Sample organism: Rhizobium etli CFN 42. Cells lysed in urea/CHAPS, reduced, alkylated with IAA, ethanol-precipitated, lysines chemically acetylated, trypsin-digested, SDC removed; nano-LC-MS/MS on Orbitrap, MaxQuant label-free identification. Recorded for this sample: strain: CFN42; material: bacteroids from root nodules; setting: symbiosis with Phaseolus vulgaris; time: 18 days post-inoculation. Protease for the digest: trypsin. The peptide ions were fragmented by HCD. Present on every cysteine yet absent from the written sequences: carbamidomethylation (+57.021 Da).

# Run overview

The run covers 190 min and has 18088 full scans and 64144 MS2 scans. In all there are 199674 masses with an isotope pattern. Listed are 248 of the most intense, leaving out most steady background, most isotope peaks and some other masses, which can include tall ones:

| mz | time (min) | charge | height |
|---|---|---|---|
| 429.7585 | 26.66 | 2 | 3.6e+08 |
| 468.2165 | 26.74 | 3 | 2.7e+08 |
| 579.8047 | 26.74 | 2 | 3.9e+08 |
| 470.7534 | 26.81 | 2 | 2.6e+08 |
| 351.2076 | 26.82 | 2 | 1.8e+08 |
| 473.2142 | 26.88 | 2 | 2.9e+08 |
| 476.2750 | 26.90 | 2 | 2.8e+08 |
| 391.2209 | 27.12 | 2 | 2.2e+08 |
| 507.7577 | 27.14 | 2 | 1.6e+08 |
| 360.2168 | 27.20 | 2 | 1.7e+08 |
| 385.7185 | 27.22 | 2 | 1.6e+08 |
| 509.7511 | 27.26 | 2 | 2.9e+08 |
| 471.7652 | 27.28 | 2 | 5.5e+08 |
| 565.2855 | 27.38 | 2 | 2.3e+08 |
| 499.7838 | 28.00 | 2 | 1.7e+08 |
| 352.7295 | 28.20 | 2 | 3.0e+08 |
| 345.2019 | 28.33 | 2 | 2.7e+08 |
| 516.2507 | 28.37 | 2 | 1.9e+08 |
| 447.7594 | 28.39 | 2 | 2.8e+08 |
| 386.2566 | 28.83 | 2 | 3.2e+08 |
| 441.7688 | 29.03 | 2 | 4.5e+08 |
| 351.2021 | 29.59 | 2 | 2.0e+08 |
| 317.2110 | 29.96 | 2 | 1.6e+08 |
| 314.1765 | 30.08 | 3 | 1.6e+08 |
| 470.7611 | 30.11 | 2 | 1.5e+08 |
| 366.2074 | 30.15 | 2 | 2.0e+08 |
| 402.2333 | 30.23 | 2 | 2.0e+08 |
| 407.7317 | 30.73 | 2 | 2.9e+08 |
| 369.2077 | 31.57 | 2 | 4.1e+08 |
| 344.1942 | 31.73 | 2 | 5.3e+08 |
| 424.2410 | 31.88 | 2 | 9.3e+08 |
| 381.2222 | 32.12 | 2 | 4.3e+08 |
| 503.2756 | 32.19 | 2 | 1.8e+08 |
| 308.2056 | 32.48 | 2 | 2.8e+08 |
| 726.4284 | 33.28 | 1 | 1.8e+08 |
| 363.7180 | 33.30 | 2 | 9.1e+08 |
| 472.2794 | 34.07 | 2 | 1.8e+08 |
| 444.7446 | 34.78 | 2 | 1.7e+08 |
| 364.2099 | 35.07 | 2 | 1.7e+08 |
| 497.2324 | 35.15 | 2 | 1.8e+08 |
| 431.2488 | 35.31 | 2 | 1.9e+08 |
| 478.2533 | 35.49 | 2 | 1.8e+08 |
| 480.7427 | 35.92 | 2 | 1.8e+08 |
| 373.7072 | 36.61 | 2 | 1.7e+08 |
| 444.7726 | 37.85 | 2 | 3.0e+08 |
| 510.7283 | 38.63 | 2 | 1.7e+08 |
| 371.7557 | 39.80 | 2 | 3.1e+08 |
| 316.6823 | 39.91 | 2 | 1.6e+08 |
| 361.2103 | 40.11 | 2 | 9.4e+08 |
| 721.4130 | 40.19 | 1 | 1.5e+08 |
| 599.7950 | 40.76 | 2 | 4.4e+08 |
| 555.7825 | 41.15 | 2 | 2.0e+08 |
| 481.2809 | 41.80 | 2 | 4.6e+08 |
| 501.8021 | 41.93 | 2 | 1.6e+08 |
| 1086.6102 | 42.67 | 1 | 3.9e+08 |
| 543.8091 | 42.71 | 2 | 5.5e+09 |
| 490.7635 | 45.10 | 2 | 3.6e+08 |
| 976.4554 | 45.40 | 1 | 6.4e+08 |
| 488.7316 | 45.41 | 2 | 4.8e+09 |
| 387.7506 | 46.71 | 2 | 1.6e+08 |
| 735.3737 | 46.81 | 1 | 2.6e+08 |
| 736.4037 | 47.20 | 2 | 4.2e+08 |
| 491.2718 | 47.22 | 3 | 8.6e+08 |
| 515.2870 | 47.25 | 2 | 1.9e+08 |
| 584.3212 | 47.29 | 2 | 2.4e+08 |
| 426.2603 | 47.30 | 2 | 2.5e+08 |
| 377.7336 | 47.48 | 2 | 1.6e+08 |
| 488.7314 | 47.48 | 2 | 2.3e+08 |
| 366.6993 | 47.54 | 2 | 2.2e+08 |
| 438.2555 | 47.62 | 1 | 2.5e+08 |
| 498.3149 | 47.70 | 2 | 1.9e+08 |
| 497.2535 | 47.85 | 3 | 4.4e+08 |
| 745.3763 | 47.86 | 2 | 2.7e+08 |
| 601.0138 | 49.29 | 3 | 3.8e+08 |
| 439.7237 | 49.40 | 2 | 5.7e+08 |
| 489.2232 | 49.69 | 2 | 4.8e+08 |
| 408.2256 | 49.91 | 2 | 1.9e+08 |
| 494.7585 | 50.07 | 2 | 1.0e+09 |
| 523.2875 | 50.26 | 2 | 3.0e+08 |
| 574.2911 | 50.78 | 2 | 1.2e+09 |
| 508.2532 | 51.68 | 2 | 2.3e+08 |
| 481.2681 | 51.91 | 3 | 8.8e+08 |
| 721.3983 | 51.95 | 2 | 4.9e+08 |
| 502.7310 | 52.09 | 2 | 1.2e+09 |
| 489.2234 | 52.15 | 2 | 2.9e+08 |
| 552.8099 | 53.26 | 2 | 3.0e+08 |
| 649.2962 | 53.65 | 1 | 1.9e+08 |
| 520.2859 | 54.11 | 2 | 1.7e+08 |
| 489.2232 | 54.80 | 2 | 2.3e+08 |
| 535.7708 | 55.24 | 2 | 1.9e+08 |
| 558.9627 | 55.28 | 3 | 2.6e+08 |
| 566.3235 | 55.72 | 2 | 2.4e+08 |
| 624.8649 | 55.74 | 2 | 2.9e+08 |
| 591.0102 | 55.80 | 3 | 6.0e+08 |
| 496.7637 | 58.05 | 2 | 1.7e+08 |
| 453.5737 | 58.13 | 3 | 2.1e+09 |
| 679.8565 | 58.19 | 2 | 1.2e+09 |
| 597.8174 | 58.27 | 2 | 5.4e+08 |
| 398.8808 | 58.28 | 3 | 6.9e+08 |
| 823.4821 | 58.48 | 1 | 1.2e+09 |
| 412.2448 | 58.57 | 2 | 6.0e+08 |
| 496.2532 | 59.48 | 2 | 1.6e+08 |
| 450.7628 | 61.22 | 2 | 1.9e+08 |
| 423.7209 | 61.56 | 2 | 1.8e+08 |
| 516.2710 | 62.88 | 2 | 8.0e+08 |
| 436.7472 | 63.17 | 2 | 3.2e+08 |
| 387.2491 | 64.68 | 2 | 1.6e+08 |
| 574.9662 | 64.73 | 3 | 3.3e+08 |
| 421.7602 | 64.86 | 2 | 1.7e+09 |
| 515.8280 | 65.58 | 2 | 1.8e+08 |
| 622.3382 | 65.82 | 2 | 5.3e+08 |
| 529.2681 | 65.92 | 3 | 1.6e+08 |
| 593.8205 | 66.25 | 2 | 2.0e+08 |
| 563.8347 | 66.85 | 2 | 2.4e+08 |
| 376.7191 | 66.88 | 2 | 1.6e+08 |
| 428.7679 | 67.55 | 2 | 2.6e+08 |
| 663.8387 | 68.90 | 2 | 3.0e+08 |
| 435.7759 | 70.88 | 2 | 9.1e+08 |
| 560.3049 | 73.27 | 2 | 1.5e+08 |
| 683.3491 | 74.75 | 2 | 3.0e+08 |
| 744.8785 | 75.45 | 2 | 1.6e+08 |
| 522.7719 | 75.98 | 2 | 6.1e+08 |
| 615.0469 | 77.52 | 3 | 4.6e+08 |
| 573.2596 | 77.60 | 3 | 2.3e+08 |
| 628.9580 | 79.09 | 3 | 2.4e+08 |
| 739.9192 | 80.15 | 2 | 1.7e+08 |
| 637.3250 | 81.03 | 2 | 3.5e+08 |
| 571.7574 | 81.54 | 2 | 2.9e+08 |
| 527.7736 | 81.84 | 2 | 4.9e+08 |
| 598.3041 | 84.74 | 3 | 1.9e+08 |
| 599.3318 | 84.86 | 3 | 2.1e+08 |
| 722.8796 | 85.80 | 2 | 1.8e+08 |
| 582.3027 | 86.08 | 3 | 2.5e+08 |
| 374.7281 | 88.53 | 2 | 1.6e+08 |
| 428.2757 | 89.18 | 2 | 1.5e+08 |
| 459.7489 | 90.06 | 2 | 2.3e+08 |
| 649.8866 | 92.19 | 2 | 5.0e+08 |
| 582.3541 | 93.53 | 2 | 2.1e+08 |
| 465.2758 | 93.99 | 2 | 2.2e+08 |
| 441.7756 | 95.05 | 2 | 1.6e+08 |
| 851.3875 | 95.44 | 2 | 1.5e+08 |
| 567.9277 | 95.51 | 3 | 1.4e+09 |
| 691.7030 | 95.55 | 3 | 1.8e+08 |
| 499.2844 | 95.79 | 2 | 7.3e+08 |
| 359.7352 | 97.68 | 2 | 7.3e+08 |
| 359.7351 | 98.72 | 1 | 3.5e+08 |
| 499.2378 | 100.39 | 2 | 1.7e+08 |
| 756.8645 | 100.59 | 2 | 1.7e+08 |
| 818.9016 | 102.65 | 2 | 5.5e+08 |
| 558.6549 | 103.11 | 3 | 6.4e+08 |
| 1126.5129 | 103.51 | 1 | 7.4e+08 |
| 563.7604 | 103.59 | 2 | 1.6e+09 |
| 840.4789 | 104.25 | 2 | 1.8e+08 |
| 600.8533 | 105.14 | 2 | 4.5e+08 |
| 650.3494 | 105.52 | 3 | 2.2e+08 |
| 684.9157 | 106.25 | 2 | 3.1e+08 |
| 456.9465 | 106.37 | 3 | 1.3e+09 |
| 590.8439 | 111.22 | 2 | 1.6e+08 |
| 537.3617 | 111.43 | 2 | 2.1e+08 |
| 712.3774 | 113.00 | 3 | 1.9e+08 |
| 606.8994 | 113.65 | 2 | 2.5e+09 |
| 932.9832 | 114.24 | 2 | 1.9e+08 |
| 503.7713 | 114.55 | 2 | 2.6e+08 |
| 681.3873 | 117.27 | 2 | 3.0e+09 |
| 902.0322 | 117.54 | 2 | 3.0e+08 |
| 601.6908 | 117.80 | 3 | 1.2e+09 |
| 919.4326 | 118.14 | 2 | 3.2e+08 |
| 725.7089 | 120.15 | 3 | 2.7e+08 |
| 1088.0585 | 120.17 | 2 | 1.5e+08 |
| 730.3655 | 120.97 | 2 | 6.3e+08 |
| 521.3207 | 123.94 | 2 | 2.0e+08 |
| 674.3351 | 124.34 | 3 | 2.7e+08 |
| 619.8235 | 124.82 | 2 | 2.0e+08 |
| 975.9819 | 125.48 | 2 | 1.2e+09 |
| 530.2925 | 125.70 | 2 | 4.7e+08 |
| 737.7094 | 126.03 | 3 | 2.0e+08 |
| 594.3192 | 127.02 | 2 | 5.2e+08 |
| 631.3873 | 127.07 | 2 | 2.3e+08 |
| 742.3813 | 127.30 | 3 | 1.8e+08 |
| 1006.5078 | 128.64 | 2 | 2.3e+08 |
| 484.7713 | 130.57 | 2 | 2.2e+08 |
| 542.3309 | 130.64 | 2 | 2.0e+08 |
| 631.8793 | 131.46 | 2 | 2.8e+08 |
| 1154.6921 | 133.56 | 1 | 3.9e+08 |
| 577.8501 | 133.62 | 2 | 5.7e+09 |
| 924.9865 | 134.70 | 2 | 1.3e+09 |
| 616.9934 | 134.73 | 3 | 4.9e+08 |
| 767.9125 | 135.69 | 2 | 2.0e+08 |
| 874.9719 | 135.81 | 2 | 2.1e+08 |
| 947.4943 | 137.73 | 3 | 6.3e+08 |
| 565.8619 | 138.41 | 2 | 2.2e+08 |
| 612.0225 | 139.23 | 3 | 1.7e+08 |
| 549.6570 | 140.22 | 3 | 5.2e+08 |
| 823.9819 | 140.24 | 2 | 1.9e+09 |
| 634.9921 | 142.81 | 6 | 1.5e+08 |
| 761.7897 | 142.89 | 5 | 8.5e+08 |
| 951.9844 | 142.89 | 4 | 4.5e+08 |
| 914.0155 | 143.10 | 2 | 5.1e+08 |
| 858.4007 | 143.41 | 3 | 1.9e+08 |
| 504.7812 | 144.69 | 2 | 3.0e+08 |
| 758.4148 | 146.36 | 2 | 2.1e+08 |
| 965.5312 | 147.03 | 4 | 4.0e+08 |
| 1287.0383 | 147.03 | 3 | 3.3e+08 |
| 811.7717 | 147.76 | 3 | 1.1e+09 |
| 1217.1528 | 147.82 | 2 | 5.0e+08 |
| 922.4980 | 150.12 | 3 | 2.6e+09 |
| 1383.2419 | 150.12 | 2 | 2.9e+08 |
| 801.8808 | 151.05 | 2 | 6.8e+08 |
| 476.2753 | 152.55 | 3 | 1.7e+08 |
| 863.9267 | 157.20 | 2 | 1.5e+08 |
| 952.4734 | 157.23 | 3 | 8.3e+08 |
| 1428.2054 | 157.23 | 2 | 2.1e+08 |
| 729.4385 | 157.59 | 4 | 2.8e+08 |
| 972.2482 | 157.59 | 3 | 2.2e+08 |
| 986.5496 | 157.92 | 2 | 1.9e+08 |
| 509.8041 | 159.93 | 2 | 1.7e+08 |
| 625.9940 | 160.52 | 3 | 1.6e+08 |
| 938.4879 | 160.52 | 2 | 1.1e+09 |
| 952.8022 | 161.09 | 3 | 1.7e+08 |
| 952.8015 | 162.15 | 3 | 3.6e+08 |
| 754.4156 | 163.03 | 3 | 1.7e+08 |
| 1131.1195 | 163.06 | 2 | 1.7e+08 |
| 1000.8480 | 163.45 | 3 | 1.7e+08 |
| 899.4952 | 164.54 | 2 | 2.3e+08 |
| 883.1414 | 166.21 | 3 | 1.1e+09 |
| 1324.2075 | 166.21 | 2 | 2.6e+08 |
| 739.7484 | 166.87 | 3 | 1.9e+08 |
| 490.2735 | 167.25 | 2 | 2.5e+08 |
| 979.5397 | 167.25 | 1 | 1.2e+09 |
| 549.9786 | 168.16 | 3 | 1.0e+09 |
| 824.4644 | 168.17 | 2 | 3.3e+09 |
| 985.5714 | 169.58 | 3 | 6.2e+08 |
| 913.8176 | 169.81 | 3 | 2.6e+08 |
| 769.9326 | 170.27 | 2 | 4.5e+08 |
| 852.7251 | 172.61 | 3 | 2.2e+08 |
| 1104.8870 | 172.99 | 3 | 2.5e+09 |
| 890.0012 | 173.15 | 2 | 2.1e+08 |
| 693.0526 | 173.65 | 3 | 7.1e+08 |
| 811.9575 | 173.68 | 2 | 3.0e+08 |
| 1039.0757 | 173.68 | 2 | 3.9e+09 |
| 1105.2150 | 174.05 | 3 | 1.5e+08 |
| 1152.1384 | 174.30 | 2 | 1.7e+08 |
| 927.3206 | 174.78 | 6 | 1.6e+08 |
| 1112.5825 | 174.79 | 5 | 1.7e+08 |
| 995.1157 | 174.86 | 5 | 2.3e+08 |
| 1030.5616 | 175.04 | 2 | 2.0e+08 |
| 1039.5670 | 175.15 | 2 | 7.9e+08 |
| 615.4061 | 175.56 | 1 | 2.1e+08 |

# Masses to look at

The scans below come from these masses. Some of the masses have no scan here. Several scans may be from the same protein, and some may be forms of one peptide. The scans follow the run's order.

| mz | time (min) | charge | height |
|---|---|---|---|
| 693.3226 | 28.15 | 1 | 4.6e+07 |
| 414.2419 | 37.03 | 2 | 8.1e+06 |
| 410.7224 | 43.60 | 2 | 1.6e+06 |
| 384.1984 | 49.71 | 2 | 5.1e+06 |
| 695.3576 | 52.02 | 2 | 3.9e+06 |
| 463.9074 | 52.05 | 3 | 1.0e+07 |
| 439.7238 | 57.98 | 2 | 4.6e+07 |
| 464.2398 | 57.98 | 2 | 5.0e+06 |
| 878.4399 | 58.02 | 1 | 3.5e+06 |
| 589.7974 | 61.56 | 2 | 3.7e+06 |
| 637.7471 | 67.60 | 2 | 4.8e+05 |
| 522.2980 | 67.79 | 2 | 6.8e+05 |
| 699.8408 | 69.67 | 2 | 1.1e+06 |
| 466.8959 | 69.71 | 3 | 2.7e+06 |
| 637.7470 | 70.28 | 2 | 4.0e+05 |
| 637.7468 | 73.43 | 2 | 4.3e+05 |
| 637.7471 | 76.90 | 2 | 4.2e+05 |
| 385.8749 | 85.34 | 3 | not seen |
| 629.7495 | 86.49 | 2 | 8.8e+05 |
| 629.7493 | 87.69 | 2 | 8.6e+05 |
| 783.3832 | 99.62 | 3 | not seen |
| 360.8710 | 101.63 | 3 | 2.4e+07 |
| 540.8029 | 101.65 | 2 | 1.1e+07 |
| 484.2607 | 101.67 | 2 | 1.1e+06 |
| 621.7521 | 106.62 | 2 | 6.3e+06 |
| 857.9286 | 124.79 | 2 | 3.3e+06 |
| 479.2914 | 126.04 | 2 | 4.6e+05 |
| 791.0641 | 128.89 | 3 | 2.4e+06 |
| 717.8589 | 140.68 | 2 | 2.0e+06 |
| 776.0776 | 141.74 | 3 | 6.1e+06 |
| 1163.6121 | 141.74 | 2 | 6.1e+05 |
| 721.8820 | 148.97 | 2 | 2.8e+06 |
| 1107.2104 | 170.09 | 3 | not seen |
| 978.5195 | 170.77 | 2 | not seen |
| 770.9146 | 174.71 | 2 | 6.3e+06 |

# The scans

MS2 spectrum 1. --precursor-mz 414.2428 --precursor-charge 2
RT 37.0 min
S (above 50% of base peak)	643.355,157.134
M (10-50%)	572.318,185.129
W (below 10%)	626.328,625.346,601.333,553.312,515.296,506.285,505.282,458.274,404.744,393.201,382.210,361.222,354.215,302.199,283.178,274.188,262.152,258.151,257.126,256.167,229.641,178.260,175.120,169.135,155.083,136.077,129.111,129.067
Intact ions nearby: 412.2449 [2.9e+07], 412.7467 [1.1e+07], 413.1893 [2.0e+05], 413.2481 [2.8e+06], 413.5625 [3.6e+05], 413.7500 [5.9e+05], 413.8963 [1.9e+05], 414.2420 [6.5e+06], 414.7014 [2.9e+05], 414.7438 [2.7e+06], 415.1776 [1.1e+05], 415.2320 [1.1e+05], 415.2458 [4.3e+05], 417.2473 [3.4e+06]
Putative peptide: AIAGGPVSR (confidence 99%)
Source protein: Microcystinase C (RHE_CH04060, Q2K2Y2)
Fragment annotation: 175.12 y1+, 262.15 y2+, 361.22 y3+, 458.27 y4+, 229.64 y4++, 515.30 y5+, 258.15 y5++, 572.32 y6+, 643.36 y7+, 185.13 b2+, 256.17 b3+, 625.35 y7-H2O+, 626.33 y7-NH3+, 157.13 a2+, 129.07 internal AG, 155.08 internal GP

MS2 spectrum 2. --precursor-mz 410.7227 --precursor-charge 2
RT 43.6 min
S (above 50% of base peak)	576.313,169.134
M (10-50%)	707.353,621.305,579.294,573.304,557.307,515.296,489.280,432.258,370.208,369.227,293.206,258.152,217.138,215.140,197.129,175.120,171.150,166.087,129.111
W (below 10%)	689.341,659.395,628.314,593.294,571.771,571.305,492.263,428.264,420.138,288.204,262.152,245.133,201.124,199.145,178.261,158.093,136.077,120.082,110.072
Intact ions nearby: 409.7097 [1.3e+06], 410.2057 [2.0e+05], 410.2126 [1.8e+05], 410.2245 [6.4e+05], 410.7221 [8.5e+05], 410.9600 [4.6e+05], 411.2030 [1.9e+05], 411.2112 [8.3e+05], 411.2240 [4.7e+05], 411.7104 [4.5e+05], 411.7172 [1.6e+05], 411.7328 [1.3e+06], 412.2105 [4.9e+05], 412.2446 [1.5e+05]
Putative peptide: LMSGGSLR (confidence 98%)
Source protein: Salicylate hydroxylase protein (nah, Q2K900)
Fragment annotation: 175.12 y1+, 288.20 y2+, 432.26 y4+, 489.28 y5+, 576.31 y6+, 707.35 y7+, 245.13 b2+, 158.09 y1-NH3+, 689.34 y7-H2O+, 628.31 b7-H2O+, 217.14 a2+, 201.12 internal SL

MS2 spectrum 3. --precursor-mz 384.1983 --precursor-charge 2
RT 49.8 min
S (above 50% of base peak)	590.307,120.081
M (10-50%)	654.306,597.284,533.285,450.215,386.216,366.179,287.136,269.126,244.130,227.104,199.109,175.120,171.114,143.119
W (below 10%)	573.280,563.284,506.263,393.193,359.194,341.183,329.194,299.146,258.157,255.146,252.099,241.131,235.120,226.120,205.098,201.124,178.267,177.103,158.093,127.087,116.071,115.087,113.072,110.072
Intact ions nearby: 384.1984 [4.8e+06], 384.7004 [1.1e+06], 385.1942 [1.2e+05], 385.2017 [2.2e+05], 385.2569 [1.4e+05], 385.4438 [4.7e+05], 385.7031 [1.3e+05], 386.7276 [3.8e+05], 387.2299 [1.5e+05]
Putative peptide: LGFGAM[Oxidation]R (confidence 99%)
Source protein: Probable oxidoreductase protein (RHE_CH00449, Q2KD16)
Fragment annotation: 175.12 y1+, 393.19 y3+, 450.22 y4+, 597.28 y5+, 299.15 y5++, 654.31 y6+, 171.11 b2+, 158.09 y1-NH3+, 258.16 y2-CH4SO+, 329.19 y3-CH4SO+, 386.22 y4-CH4SO+, 533.29 y5-CH4SO+, 590.31 y6-CH4SO+, 143.12 a2+, 120.08 F immonium

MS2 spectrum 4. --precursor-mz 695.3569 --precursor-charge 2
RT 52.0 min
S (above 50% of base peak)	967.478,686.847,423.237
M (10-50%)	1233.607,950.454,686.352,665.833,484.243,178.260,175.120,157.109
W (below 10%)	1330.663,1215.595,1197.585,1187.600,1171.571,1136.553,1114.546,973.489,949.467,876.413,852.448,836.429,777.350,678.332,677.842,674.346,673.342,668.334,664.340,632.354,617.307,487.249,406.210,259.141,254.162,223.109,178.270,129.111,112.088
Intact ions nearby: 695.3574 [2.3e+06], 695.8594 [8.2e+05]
Putative peptide: RPYHNIADFTR (confidence 99%)
Source protein: Microcystinase C (RHE_CH04060, Q2K2Y2)
Fragment annotation: 175.12 y1+, 423.24 y3+, 836.43 y7+, 973.49 y8+, 487.25 y8++, 1136.55 y9+, 1233.61 y10+, 617.31 y10++, 254.16 b2+, 668.33 b5+, 852.45 b7+, 967.48 b8+, 484.24 b8++, 1114.55 b9+, 1215.60 b10+, 157.11 y1-H2O+, 259.14 y2-NH3+, 406.21 y3-NH3+, 949.47 b8-H2O+, 950.45 b8-NH3+, 1197.59 b10-H2O+, 1187.60 a10+, 686.35 p-H2O++, 686.85 p-NH3++, 112.09 R-NH3 immonium

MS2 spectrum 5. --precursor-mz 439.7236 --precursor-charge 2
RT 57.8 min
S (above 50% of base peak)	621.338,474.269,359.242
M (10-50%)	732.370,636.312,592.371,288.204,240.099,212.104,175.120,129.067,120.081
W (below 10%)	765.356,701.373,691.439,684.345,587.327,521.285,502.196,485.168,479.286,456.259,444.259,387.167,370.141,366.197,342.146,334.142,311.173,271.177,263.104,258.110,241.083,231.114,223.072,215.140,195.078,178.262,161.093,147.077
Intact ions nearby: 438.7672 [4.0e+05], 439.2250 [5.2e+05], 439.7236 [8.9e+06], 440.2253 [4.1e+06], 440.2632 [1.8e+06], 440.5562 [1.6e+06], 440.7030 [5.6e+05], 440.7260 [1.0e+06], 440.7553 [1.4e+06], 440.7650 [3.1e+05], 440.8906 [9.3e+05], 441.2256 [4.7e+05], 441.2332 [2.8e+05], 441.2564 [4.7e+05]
Putative peptide: EQFDAIR (confidence 95%)
Source protein: Probable oxidoreductase protein (RHE_CH00449, Q2KD16)
Fragment annotation: 175.12 y1+, 288.20 y2+, 359.24 y3+, 474.27 y4+, 621.34 y5+, 311.17 y5++, 258.11 b2+, 271.18 y2-NH3+, 456.26 y4-H2O+, 732.37 y6-NH3+, 366.20 y6-H2O++, 240.10 b2-H2O+, 241.08 b2-NH3+, 387.17 b3-H2O+, 502.20 b4-H2O+, 263.10 internal FD, 334.14 internal FDA, 120.08 F immonium

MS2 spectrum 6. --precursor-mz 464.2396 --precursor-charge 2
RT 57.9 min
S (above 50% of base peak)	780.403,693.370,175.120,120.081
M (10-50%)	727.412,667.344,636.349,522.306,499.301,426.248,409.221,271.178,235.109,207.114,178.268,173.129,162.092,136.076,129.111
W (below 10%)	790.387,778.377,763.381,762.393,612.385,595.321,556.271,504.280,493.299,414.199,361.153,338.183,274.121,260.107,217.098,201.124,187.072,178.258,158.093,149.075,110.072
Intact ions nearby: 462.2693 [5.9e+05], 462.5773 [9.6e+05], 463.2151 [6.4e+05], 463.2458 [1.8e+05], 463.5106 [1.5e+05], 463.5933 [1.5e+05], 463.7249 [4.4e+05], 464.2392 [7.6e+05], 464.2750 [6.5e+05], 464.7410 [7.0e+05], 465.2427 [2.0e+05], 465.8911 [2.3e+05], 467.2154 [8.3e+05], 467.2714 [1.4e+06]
Putative peptide: FSGNIAYR (confidence 85%); else FSGNTFVR (confidence 15%)
Source protein: Salicylate hydroxylase protein (nah, Q2K900)
Fragment annotation for the first candidate: 175.12 y1+, 338.18 y2+, 409.22 y3+, 522.31 y4+, 636.35 y5+, 693.37 y6+, 780.40 y7+, 235.11 b2+, 158.09 y1-NH3+, 762.39 y7-H2O+, 763.38 y7-NH3+, 217.10 b2-H2O+, 274.12 b3-H2O+, 207.11 a2+, 120.08 F immonium, 136.08 Y immonium

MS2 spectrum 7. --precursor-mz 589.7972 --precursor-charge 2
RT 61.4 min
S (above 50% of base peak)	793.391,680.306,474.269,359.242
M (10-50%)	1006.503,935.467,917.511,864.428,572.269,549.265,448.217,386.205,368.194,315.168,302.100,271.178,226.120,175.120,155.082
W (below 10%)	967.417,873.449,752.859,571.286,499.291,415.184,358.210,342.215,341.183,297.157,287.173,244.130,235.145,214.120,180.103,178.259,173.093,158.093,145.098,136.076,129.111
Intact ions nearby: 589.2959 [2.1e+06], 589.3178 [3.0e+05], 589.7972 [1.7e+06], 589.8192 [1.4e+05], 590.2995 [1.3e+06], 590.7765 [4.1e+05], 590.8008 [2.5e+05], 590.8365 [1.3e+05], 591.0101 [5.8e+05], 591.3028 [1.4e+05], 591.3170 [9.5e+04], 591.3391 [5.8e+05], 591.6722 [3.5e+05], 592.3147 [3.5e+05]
Putative peptide: ATAAAIMTGTDR (confidence 99%)
Source protein: Microcystinase C (RHE_CH04060, Q2K2Y2)
Fragment annotation: 175.12 y1+, 448.22 y4+, 549.27 y5+, 680.31 y6+, 793.39 y7+, 864.43 y8+, 935.47 y9+, 1006.50 y10+, 173.09 b2+, 244.13 b3+, 315.17 b4+, 386.21 b5+, 499.29 b6+, 158.09 y1-NH3+, 155.08 b2-H2O+, 226.12 b3-H2O+, 297.16 b4-H2O+, 368.19 b5-H2O+, 145.10 a2+, 287.17 a4+, 358.21 a5+, 214.12 internal AAA

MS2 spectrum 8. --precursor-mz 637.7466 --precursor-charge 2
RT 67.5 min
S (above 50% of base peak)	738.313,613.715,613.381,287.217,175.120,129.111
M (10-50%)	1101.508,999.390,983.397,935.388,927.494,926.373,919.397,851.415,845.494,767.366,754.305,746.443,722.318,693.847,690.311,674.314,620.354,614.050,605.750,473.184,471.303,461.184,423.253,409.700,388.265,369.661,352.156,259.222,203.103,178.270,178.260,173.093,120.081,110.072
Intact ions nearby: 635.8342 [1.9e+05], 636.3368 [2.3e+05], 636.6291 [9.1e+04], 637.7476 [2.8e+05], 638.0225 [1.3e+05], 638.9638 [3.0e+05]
Putative peptide: SGM[Oxidation]GGMPM[Oxidation]MGMR (confidence 40%); else SGM[Oxidation]GGMPMM[Oxidation]GMR (confidence 30%); else SGM[Oxidation]GGMPMMGM[Oxidation]R (confidence 15%)
Source protein: Hypothetical conserved protein (RHE_PE00236, Q2K0M7)
Fragment annotation for the first candidate: 175.12 y1+, 738.31 y6+, 369.66 y6++, 926.37 y8+, 983.40 y9+, 674.31 y6-CH4SO+, 919.40 y9-CH4SO+, 473.18 b6-CH4SO+, 605.75 p-CH4SO++

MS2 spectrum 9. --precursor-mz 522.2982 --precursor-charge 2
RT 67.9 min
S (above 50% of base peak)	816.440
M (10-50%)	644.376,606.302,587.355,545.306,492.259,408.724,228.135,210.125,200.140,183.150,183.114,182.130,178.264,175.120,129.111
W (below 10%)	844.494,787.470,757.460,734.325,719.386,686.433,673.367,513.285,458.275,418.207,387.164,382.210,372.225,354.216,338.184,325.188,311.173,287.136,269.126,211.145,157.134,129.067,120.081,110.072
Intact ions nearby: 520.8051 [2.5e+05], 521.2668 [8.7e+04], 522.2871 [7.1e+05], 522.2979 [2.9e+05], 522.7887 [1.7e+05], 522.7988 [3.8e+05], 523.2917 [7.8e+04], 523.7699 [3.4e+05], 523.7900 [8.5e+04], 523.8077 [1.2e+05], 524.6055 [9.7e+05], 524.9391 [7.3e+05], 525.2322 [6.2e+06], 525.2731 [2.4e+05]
Putative peptide: AGASIVSSVPR (confidence 99%)
Source protein: Probable ABC transporter, permease protein (RHE_CH03253, Q2K569)
Fragment annotation: 175.12 y1+, 458.28 y4+, 545.31 y5+, 644.38 y6+, 757.46 y7+, 844.49 y8+, 129.07 b2+, 287.14 b4+, 354.22 y3-NH3+, 269.13 b4-H2O+, 382.21 b5-H2O+

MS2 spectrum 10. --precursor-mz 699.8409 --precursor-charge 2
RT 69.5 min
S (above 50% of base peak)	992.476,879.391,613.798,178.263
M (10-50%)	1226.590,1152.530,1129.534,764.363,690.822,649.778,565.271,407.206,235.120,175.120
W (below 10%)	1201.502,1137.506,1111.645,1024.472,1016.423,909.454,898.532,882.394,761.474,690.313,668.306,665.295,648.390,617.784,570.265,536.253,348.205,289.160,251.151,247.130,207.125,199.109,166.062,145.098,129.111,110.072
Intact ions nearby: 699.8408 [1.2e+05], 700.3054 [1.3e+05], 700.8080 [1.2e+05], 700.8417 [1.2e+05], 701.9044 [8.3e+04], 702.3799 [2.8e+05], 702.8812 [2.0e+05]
Putative peptide: TAPHIDVEETMR (confidence 99%)
Source protein: Microcystinase C (RHE_CH04060, Q2K2Y2)
Fragment annotation: 175.12 y1+, 536.25 y4+, 665.30 y5+, 764.36 y6+, 879.39 y7+, 1129.53 y9+, 565.27 y9++, 1226.59 y10+, 613.80 y10++, 407.21 b4+, 992.48 b9+, 145.10 a2+, 207.13 internal PH-CO, 235.12 internal PH, 251.15 internal HI, 348.21 internal PHI, 110.07 H immonium

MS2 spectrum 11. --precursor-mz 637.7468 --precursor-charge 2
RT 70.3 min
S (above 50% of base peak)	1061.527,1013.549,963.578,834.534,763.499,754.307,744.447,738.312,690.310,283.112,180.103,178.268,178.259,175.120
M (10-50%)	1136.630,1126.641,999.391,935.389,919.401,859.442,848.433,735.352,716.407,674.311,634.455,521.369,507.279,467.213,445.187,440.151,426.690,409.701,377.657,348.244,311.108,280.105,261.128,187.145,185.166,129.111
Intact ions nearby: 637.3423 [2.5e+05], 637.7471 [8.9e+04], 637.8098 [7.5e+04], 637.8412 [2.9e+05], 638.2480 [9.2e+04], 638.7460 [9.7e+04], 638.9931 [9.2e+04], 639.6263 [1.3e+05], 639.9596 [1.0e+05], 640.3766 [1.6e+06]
Putative peptide: SGMGGMPM[Oxidation]M[Oxidation]GMR (confidence 30%); else SGMGGMPM[Oxidation]MGM[Oxidation]R (confidence 20%); else SGMGGMPMM[Oxidation]GM[Oxidation]R (confidence 15%); else SGMGGM[Oxidation]PMM[Oxidation]GMR (confidence 10%)
Source protein: Hypothetical conserved protein (RHE_PE00236, Q2K0M7), if the peptide is right
Fragment annotation for the first candidate: 175.12 y1+, 754.31 y6+, 377.66 y6++, 999.39 y9+, 690.31 y6-CH4SO+, 935.39 y9-CH4SO+

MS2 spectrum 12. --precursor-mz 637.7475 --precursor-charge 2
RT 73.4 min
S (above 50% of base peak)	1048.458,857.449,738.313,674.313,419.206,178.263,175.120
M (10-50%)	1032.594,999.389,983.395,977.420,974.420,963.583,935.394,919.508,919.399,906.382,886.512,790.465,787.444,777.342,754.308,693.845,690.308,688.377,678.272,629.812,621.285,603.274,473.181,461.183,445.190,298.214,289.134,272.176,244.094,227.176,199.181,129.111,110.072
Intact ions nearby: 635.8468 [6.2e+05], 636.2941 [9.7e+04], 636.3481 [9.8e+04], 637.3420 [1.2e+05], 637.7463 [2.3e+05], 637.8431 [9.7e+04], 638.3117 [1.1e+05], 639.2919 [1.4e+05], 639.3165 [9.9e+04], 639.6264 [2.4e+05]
Putative peptide: SGMGGM[Oxidation]PMM[Oxidation]GMR (confidence 35%); else SGMGGM[Oxidation]PM[Oxidation]MGMR (confidence 30%); else SGMGGM[Oxidation]PMMGM[Oxidation]R (confidence 15%); else SGM[Oxidation]GGMPMM[Oxidation]GMR (confidence 5%)
Source protein: Hypothetical conserved protein (RHE_PE00236, Q2K0M7), if the peptide is right
Fragment annotation for the first candidate: 175.12 y1+, 738.31 y6+, 999.39 y9+, 289.13 y2-NH3+, 674.31 y6-CH4SO+, 935.39 y9-CH4SO+, 473.18 b6-CH4SO+

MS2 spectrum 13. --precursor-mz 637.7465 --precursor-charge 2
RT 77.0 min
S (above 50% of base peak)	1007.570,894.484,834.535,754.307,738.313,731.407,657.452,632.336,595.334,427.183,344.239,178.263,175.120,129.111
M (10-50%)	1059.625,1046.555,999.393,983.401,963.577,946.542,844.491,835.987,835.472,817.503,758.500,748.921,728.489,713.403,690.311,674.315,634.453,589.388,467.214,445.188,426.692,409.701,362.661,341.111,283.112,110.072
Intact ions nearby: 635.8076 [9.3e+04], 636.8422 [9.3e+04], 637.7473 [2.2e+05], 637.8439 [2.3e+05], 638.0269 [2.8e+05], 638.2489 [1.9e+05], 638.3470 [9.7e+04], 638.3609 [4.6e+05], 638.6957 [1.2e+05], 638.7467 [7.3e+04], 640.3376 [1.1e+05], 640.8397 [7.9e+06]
Putative peptide: SGMGGM[Oxidation]PMM[Oxidation]GMR (confidence 20%); else SGMGGM[Oxidation]PM[Oxidation]MGMR (confidence 15%); else SGMGGMPM[Oxidation]M[Oxidation]GMR (confidence 10%); else SGMGGM[Oxidation]PMMGM[Oxidation]R (confidence 10%)
Source protein: Hypothetical conserved protein (RHE_PE00236, Q2K0M7), if the peptide is right
Fragment annotation for the first candidate: 175.12 y1+, 738.31 y6+, 999.39 y9+, 674.32 y6-CH4SO+

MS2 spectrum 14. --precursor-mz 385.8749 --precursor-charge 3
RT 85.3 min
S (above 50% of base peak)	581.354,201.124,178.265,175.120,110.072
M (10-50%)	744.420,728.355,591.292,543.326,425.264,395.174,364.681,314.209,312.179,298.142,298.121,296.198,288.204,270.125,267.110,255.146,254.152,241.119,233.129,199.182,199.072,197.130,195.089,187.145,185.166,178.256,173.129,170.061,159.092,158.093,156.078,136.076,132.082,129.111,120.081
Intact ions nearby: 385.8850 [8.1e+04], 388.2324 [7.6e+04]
Putative peptide: WGAPYGVLHR (confidence 99%)
Source protein: Salicylate hydroxylase protein (nah, Q2K900)
Fragment annotation: 175.12 y1+, 312.18 y2+, 425.26 y3+, 581.35 y5+, 744.42 y6+, 158.09 y1-NH3+, 110.07 H immonium, 136.08 Y immonium, 159.09 W immonium

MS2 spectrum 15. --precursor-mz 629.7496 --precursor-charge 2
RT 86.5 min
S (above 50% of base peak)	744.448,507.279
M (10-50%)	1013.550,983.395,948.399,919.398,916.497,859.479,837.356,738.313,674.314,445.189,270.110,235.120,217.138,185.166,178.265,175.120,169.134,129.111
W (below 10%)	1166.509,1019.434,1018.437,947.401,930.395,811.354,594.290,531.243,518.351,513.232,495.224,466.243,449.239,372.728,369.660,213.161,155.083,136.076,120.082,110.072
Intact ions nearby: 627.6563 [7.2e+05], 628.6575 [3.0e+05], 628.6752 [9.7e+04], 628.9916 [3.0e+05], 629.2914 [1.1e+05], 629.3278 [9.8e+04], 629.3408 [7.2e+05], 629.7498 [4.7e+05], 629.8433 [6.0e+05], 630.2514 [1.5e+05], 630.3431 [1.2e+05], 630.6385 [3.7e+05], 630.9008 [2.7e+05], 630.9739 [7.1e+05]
Putative peptide: SGMGGMPM[Oxidation]MGMR (confidence 35%); else SGMGGMPMM[Oxidation]GMR (confidence 30%); else SGMGGMPMMGM[Oxidation]R (confidence 20%)
Source protein: Hypothetical conserved protein (RHE_PE00236, Q2K0M7)
Fragment annotation for the first candidate: 175.12 y1+, 738.31 y6+, 369.66 y6++, 983.40 y9+, 674.31 y6-CH4SO+, 919.40 y9-CH4SO+

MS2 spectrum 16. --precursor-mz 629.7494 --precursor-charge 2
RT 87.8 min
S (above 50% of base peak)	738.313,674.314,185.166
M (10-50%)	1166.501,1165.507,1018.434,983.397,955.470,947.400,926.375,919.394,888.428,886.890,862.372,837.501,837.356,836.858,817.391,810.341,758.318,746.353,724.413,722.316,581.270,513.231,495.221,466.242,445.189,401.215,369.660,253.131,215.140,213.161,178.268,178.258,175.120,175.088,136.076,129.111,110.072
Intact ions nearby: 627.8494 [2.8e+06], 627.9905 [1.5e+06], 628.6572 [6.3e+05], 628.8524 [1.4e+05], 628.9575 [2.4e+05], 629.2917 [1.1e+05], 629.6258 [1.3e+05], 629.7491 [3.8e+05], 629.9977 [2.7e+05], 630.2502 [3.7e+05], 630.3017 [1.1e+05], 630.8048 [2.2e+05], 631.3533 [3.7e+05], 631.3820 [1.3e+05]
Putative peptide: SGMGGMPM[Oxidation]MGMR (confidence 40%); else SGMGGMPMM[Oxidation]GMR (confidence 30%); else SGMGGMPMMGM[Oxidation]R (confidence 15%)
Source protein: Hypothetical conserved protein (RHE_PE00236, Q2K0M7)
Fragment annotation for the first candidate: 175.12 y1+, 738.31 y6+, 369.66 y6++, 926.38 y8+, 983.40 y9+, 674.31 y6-CH4SO+, 862.37 y8-CH4SO+, 919.39 y9-CH4SO+

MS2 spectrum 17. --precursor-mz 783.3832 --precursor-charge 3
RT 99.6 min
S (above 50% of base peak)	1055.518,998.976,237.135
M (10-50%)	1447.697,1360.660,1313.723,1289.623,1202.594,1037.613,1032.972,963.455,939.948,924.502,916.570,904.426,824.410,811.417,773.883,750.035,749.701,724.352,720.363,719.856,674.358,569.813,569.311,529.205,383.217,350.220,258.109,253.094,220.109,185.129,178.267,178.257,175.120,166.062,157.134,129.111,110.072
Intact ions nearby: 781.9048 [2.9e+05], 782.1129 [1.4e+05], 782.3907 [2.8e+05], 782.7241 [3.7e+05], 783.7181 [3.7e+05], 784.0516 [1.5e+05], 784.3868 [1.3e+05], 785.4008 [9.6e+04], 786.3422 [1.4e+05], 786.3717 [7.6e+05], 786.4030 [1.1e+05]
Putative peptide: ALVGEACTVSASYDLHGNVTQR (confidence 99%)
Source protein: Microcystinase C (RHE_CH04060, Q2K2Y2)
Fragment annotation: 175.12 y1+, 674.36 y6+, 811.42 y7+, 924.50 y8+, 1202.59 y10+, 1289.62 y11+, 1360.66 y12+, 1447.70 y13+, 724.35 y13++, 773.88 y14++, 824.41 y15++, 904.43 y16++, 939.95 y17++, 1032.97 y19++, 185.13 b2+, 157.13 a2+, 258.11 internal GEA, 110.07 H immonium

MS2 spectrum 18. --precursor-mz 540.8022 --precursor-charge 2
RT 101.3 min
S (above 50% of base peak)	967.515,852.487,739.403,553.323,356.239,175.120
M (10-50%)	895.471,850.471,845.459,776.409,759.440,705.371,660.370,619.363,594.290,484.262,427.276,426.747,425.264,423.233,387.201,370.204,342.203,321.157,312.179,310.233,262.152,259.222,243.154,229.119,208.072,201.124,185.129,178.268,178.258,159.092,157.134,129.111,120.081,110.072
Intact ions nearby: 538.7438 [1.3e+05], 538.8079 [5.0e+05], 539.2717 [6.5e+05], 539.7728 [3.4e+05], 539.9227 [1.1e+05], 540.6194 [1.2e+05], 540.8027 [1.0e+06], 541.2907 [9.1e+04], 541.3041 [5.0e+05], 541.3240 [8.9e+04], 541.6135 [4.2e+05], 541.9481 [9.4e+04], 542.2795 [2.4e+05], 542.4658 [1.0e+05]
Putative peptide: IDLWQLHR (confidence 99%)
Source protein: Probable oxidoreductase protein (RHE_CH00449, Q2KD16)
Fragment annotation: 175.12 y1+, 312.18 y2+, 425.26 y3+, 553.32 y4+, 739.40 y5+, 370.20 y5++, 852.49 y6+, 426.75 y6++, 967.52 y7+, 484.26 y7++, 229.12 b2+, 342.20 b3+, 201.12 a2+, 110.07 H immonium, 159.09 W immonium

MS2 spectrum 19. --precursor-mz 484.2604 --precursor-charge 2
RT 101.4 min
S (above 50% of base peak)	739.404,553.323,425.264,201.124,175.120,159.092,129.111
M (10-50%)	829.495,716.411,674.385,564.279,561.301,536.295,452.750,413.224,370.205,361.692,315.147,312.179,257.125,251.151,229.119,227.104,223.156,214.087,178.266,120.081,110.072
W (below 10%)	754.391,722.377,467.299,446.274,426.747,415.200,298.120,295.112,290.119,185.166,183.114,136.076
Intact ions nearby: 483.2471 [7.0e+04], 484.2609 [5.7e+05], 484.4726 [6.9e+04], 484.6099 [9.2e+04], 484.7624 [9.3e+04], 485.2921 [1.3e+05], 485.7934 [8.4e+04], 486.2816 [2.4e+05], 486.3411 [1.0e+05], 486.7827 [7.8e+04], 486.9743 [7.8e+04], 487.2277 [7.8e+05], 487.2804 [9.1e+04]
Compared with scan 18, the neutral mass is about 113.08 Da lighter. The two peak together, so the shorter may have broken off the longer in the ion source. Recurring here: scan 18's y1+, y2+, y3+, y4+, y5+, y5++ and y6++. Moved by the same mass: scan 18's b3+ to 229.12 (b2+ here).
Putative peptide: DLWQLHR (confidence 99%)
Source protein: Probable oxidoreductase protein (RHE_CH00449, Q2KD16)
Fragment annotation: 175.12 y1+, 312.18 y2+, 425.26 y3+, 553.32 y4+, 739.40 y5+, 370.21 y5++, 426.75 y6++, 229.12 b2+, 415.20 b3+, 536.30 y4-NH3+, 722.38 y5-NH3+, 361.69 y5-NH3++, 201.12 a2+, 223.16 internal LH-CO, 251.15 internal LH, 315.15 internal WQ, 110.07 H immonium, 159.09 W immonium

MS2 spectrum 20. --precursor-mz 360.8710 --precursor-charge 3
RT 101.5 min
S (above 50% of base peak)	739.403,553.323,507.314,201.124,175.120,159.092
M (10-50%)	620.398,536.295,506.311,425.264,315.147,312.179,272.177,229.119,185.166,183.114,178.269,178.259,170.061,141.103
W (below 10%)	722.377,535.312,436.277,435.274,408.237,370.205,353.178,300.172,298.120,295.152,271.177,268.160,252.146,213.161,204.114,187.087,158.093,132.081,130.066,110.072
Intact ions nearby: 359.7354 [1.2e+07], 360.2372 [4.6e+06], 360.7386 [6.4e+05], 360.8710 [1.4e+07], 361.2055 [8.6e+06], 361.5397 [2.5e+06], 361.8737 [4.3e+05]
The same neutral mass as scan 18, at another charge and at about the same time. The peaks in common include that scan's b2+, y1+, y2+, y3+, y4+, y5+ and y5++.
Putative peptide: IDLWQLHR (confidence 99%)
Source protein: Probable oxidoreductase protein (RHE_CH00449, Q2KD16)
Fragment annotation: 175.12 y1+, 312.18 y2+, 425.26 y3+, 553.32 y4+, 739.40 y5+, 370.21 y5++, 229.12 b2+, 158.09 y1-NH3+, 295.15 y2-NH3+, 408.24 y3-NH3+, 535.31 y4-H2O+, 536.30 y4-NH3+, 722.38 y5-NH3+, 201.12 a2+, 272.18 internal LW-CO, 300.17 internal LW, 315.15 internal WQ, 110.07 H immonium, 159.09 W immonium

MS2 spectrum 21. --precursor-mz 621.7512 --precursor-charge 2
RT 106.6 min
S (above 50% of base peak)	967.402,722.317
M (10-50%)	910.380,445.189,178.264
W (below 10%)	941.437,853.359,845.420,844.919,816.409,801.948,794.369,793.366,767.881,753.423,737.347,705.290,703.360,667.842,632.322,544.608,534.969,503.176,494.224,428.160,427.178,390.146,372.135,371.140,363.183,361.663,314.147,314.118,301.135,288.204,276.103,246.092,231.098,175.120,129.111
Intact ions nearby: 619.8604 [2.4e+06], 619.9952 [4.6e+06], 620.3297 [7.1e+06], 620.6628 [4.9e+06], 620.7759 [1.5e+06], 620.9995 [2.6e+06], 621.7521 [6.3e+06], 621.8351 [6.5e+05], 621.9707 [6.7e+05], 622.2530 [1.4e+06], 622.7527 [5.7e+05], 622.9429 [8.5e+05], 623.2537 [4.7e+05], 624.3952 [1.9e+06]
Putative peptide: SGMGGMPMMGMR (confidence 99%)
Source protein: Hypothetical conserved protein (RHE_PE00236, Q2K0M7)
Fragment annotation: 175.12 y1+, 363.18 y3+, 494.22 y4+, 722.32 y6+, 361.66 y6++, 853.36 y7+, 910.38 y8+, 967.40 y9+, 276.10 b3+, 390.15 b5+, 705.29 y6-NH3+, 372.14 b5-H2O+, 503.18 b6-H2O+, 246.09 internal GMG

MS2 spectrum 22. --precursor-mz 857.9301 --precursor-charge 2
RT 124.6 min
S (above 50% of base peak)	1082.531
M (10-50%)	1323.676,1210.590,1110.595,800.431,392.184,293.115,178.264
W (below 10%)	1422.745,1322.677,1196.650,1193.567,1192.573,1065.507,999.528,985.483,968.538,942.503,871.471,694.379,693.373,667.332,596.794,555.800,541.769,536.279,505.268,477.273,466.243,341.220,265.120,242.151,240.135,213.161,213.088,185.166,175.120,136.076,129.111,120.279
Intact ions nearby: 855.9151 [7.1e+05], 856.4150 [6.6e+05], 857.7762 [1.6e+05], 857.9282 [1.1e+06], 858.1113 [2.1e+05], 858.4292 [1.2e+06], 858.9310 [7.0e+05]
Putative peptide: YEVLQPEYNLYQR (confidence 99%)
Source protein: Probable oxidoreductase protein, aldo/keto reductase family (RHE_CH00271, Q2KDJ2)
Fragment annotation: 175.12 y1+, 466.24 y3+, 693.37 y5+, 985.48 y7+, 1082.53 y8+, 541.77 y8++, 1210.59 y9+, 1323.68 y10+, 1422.75 y11+, 293.12 b2+, 392.18 b3+, 505.27 b4+, 1065.51 y8-NH3+, 1192.57 y9-H2O+, 1193.57 y9-NH3+, 596.79 y9-H2O++, 265.12 a2+, 477.27 a4+, 185.17 internal VL-CO, 213.16 internal VL, 242.15 internal LQ, 341.22 internal VLQ, 136.08 Y immonium

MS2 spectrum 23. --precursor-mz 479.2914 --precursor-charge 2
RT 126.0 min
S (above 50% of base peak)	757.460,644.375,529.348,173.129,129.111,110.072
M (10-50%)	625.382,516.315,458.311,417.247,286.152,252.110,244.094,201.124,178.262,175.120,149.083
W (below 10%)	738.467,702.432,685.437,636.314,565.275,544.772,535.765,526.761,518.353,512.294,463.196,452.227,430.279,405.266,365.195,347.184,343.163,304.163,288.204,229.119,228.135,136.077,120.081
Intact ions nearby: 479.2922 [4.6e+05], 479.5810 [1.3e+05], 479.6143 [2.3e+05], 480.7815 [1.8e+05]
Putative peptide: SLLDAGLIR (confidence 99%)
Source protein: Probable oxidoreductase protein (RHE_CH00449, Q2KD16)
Fragment annotation: 175.12 y1+, 288.20 y2+, 458.31 y4+, 529.35 y5+, 644.38 y6+, 757.46 y7+, 201.12 b2+, 173.13 a2+, 229.12 internal LD, 244.09 internal DAG

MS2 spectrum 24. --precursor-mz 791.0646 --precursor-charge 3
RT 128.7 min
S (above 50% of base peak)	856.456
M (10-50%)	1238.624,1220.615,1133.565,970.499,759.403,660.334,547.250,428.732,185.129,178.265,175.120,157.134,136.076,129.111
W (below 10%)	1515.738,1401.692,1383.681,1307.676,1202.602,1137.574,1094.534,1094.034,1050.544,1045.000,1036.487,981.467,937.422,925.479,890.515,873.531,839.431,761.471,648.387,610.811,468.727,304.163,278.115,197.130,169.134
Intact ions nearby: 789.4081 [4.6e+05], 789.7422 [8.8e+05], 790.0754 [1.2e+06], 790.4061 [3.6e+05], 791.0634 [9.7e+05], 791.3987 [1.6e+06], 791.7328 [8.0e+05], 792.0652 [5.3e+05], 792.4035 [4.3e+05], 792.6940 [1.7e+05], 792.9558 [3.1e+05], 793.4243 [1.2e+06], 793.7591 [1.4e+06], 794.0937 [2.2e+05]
Putative peptide: IAVGGIHIECSTYNPVLNEER (confidence 99%)
Source protein: Microcystinase C (RHE_CH04060, Q2K2Y2)
Fragment annotation: 175.12 y1+, 304.16 y2+, 547.25 y4+, 660.33 y5+, 759.40 y6+, 856.46 y7+, 428.73 y7++, 970.50 y8+, 1133.57 y9+, 1094.03 y19++, 185.13 b2+, 648.39 b7+, 761.47 b8+, 890.52 b9+, 1050.54 b10+, 1137.57 b11+, 1238.62 b12+, 1401.69 b13+, 1515.74 b14+, 839.43 y7-NH3+, 1220.62 b12-H2O+, 610.81 b12-H2O++, 1383.68 b13-H2O+, 157.13 a2+, 169.13 internal PV-CO, 197.13 internal PV, 278.12 internal YN, 136.08 Y immonium, 1094.53 y19++ M+1

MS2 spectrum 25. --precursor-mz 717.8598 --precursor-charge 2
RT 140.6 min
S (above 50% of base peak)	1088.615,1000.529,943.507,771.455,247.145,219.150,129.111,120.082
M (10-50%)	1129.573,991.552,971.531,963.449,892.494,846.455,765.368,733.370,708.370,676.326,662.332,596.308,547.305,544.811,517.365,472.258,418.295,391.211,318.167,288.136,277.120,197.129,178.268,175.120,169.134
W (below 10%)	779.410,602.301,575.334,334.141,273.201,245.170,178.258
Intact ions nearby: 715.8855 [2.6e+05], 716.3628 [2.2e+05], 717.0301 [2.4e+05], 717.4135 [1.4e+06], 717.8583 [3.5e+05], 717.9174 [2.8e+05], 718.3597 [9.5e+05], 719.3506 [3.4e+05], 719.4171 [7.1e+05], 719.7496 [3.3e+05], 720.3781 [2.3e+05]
Putative peptide: ASFEGPLADLCVR (confidence 99%)
Source protein: Probable oxidoreductase protein, aldo/keto reductase family (RHE_CH00271, Q2KDJ2)
Fragment annotation: 175.12 y1+, 547.31 y4+, 662.33 y5+, 733.37 y6+, 846.46 y7+, 943.51 y8+, 472.26 y8++, 1000.53 y9+, 1129.57 y10+, 288.14 b3-H2O+, 334.14 internal FEG, 120.08 F immonium

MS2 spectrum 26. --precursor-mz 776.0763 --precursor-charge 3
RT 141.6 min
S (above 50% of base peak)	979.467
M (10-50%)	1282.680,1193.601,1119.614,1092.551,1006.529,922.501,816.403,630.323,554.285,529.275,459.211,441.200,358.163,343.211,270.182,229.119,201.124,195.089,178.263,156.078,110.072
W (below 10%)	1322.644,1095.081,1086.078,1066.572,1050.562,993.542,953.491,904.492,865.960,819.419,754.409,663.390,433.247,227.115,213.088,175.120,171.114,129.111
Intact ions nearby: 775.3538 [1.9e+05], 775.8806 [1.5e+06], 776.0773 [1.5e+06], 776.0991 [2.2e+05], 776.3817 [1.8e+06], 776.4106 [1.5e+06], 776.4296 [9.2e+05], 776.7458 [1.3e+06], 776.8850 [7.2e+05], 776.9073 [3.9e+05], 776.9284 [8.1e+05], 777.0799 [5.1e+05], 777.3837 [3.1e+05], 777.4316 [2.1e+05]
Putative peptide: HGPDIWLPVGRPEYLIQQAH (confidence 90%)
Source protein: Probable oxidoreductase protein (RHE_CH00449, Q2KD16)
Fragment annotation: 156.08 y1+, 227.12 y2+, 754.41 y13++, 1066.57 y18++, 1095.08 y19++, 195.09 b2+, 819.42 b7+, 865.96 b15++, 922.50 b16++, 1050.56 b18++, 1086.08 b19++, 110.07 H immonium

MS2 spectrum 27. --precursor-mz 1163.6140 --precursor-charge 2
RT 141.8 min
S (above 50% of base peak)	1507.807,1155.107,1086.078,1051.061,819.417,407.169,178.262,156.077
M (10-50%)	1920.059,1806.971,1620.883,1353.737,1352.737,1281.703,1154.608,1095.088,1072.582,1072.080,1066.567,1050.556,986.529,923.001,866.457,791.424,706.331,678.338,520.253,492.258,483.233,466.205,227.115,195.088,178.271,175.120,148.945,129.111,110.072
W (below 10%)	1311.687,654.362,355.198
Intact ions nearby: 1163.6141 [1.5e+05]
Same neutral mass as scan 26, at another charge and at about the same time. Recurring here: scan 26's b2+, b7+, b18++, b19++, y1+, y2+, y18++ and y19++.
Putative peptide: HGPDIWLPVGRPEYLIQQAH (confidence 99%)
Source protein: Probable oxidoreductase protein (RHE_CH00449, Q2KD16)
Fragment annotation: 156.08 y1+, 227.12 y2+, 483.23 y4+, 1311.69 y11+, 1507.81 y13+, 1620.88 y14+, 1806.97 y15+, 1920.06 y16+, 1066.57 y18++, 1095.09 y19++, 195.09 b2+, 407.17 b4+, 520.25 b5+, 706.33 b6+, 819.42 b7+, 986.53 b17++, 1050.56 b18++, 1086.08 b19++, 466.21 y4-NH3+, 654.36 b12-H2O++, 492.26 a5+, 678.34 a6+, 791.42 a7+, 1154.61 p-H2O++, 1155.11 p-NH3++, 110.07 H immonium, 1051.06 b18++ M+1

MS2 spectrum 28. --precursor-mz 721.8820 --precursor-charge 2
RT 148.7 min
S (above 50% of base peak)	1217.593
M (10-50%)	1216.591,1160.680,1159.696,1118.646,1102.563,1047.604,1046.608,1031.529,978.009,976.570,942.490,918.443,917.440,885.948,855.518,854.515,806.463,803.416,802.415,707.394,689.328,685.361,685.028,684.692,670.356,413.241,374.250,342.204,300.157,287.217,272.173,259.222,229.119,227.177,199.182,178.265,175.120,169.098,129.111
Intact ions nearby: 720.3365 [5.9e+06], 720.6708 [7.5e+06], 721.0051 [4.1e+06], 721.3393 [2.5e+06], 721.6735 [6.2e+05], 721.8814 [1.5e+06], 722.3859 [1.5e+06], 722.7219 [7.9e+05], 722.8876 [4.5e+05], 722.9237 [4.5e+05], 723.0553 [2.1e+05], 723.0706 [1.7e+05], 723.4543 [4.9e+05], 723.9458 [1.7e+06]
Putative peptide: IIDALDIYSTYR (confidence 99%)
Source protein: Microcystinase C (RHE_CH04060, Q2K2Y2)
Fragment annotation: 175.12 y1+, 689.33 y5+, 802.42 y6+, 917.44 y7+, 1216.59 y10+, 227.18 b2+, 342.20 b3+, 413.24 b4+, 199.18 a2+

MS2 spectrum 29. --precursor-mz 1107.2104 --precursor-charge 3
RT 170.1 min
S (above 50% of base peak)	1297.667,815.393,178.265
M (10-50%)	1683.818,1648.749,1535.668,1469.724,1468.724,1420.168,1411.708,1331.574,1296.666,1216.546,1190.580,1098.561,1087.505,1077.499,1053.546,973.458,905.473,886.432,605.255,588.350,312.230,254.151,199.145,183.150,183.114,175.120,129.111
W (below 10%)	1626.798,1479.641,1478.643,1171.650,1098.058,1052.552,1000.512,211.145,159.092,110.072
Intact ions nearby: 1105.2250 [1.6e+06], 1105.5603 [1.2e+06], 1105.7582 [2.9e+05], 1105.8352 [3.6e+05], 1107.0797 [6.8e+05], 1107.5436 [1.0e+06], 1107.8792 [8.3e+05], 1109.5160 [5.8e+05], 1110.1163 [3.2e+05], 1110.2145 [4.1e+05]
Putative peptide: VTAPLPPHMVQSWNLLGFDENSAPIRDDEA (confidence 90%)
Source protein: Pseudouridine synthase (rluC, Q2K820)
Fragment annotation: 605.26 y5+, 815.39 y7+, 886.43 y8+, 973.46 y9+, 1087.51 y10+, 1216.55 y11+, 1331.57 y12+, 1478.64 y13+, 1535.67 y14+, 1648.75 y15+, 1052.55 b19++, 183.11 b2-H2O+, 254.15 b3-H2O+, 110.07 H immonium, 159.09 W immonium, 1479.64 y13+ M+1

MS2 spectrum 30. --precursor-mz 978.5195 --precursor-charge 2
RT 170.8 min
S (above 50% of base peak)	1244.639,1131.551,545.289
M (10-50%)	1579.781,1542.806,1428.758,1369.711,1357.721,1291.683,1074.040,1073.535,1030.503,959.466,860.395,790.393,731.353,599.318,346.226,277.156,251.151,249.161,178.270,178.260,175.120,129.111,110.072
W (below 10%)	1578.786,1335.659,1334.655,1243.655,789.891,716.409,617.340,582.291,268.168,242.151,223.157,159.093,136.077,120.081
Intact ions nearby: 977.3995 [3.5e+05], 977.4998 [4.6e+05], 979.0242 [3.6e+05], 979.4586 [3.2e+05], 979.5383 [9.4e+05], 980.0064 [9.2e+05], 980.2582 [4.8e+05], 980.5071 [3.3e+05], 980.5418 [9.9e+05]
Putative peptide: ATLQNALLTAVEADPLCR (confidence 99%)
Source protein: Salicylate hydroxylase protein (nah, Q2K900)
Fragment annotation: 175.12 y1+, 545.29 y4+, 731.35 y6+, 860.40 y7+, 959.47 y8+, 1030.50 y9+, 1131.55 y10+, 1244.64 y11+, 1357.72 y12+, 1428.76 y13+, 1542.81 y14+, 599.32 b6+, 268.17 b3-H2O+, 582.29 b6-NH3+, 242.15 internal LQ

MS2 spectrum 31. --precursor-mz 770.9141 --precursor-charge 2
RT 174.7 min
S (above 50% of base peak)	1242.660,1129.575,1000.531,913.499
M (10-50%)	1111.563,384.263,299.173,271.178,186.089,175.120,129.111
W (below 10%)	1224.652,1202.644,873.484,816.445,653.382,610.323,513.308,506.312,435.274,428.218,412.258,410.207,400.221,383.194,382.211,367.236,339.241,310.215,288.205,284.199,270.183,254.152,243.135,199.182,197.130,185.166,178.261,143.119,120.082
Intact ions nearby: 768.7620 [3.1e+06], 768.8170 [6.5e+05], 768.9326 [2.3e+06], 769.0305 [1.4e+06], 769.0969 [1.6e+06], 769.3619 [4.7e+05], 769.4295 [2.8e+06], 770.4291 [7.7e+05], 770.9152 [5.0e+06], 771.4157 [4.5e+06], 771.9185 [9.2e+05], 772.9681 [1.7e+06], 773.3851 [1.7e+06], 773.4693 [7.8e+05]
Putative peptide: GAGLLESPYFAFLR (confidence 99%)
Source protein: Microcystinase C (RHE_CH04060, Q2K2Y2)
Fragment annotation: 175.12 y1+, 288.21 y2+, 435.27 y3+, 506.31 y4+, 653.38 y5+, 816.45 y6+, 913.50 y7+, 1000.53 y8+, 1129.58 y9+, 1242.66 y10+, 186.09 b3+, 299.17 b4+, 412.26 b5+, 271.18 y2-NH3+, 1111.56 y9-H2O+, 1224.65 y10-H2O+, 610.32 b7-H2O+, 384.26 a5+, 243.14 internal LE, 284.20 internal GLL, 120.08 F immonium

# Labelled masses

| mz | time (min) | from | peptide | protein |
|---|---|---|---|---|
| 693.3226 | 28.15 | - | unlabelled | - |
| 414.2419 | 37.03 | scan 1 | AIAGGPVSR | Microcystinase C (Q2K2Y2) |
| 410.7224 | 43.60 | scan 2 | LMSGGSLR | nah |
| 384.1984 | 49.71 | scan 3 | LGFGAM[Oxidation]R | Probable oxidoreductase protein (Q2KD16) |
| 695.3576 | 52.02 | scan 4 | RPYHNIADFTR | Microcystinase C (Q2K2Y2) |
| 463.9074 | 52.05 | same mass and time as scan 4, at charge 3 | RPYHNIADFTR | Microcystinase C (Q2K2Y2) |
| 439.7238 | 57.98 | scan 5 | EQFDAIR | Probable oxidoreductase protein (Q2KD16) |
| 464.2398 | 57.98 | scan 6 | FSGNIAYR | nah |
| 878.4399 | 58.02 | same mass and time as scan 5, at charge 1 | EQFDAIR | Probable oxidoreductase protein (Q2KD16) |
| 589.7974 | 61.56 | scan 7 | ATAAAIMTGTDR | Microcystinase C (Q2K2Y2) |
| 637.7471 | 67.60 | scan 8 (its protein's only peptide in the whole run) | SGM[Oxidation]GGMPM[Oxidation]MGMR (site uncertain) | Hypothetical conserved protein (Q2K0M7) (rests on one peptide) |
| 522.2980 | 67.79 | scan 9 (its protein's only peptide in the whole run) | AGASIVSSVPR | Probable ABC transporter, permease protein (Q2K569) (rests on one peptide) |
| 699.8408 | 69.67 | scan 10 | TAPHIDVEETMR | Microcystinase C (Q2K2Y2) |
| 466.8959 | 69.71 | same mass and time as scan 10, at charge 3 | TAPHIDVEETMR | Microcystinase C (Q2K2Y2) |
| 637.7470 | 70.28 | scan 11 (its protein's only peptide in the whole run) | SGMGGMPM[Oxidation]M[Oxidation]GMR (only a guess) | Hypothetical conserved protein (Q2K0M7), if the peptide is right (rests on one peptide) |
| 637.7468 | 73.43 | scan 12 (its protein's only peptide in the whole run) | SGMGGM[Oxidation]PMM[Oxidation]GMR (only a guess) | Hypothetical conserved protein (Q2K0M7), if the peptide is right (rests on one peptide) |
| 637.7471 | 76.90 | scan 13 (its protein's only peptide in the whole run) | SGMGGM[Oxidation]PMM[Oxidation]GMR (only a guess) | Hypothetical conserved protein (Q2K0M7), if the peptide is right (rests on one peptide) |
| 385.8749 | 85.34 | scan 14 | WGAPYGVLHR | nah |
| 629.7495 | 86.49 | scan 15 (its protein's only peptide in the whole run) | SGMGGMPM[Oxidation]MGMR (site uncertain) | Hypothetical conserved protein (Q2K0M7) (rests on one peptide) |
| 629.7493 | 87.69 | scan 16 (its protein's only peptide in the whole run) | SGMGGMPM[Oxidation]MGMR (site uncertain) | Hypothetical conserved protein (Q2K0M7) (rests on one peptide) |
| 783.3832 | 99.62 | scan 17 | ALVGEACTVSASYDLHGNVTQR | Microcystinase C (Q2K2Y2) |
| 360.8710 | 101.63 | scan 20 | IDLWQLHR | Probable oxidoreductase protein (Q2KD16) |
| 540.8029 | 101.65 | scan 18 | IDLWQLHR | Probable oxidoreductase protein (Q2KD16) |
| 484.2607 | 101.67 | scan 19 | DLWQLHR | Probable oxidoreductase protein (Q2KD16) |
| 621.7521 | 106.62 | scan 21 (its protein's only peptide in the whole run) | SGMGGMPMMGMR | Hypothetical conserved protein (Q2K0M7) (rests on one peptide) |
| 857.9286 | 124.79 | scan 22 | YEVLQPEYNLYQR | Probable oxidoreductase protein, aldo/keto reductase family (Q2KDJ2) |
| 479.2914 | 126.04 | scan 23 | SLLDAGLIR | Probable oxidoreductase protein (Q2KD16) |
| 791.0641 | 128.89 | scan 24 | IAVGGIHIECSTYNPVLNEER | Microcystinase C (Q2K2Y2) |
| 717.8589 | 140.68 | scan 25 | ASFEGPLADLCVR | Probable oxidoreductase protein, aldo/keto reductase family (Q2KDJ2) |
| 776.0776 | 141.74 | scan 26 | HGPDIWLPVGRPEYLIQQAH | Probable oxidoreductase protein (Q2KD16) |
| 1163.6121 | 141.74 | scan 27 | HGPDIWLPVGRPEYLIQQAH | Probable oxidoreductase protein (Q2KD16) |
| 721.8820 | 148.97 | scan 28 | IIDALDIYSTYR | Microcystinase C (Q2K2Y2) |
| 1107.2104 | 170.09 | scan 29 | VTAPLPPHMVQSWNLLGFDENSAPIRDDEA | rluC |
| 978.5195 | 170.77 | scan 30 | ATLQNALLTAVEADPLCR | nah |
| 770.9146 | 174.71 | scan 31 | GAGLLESPYFAFLR | Microcystinase C (Q2K2Y2) |

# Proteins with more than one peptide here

- Scans 1, 4, 7, 10, 17, 24, 28 and 31: 8 peptides of Microcystinase C (RHE_CH04060, Q2K2Y2). These scans cover residues 3-23, 30-43, 57-65, 114-159, 231-242 and 394-404 of its 480 residues.
- Scans 2, 6, 14 and 30: 4 peptides of Salicylate hydroxylase protein (nah, Q2K900). These scans cover residues 76-83, 98-125 and 168-175 of its 384 residues.
- Scans 3, 5, 18, 19, 20, 23, 26 and 27: 6 peptides of Probable oxidoreductase protein (RHE_CH00449, Q2KD16). These scans cover residues 23-29, 97-116, 127-134 and 143-158 of its 293 residues.
- Scans 22 and 25: 2 peptides of Probable oxidoreductase protein, aldo/keto reductase family (RHE_CH00271, Q2KDJ2). These scans cover residues 178-203 of its 320 residues.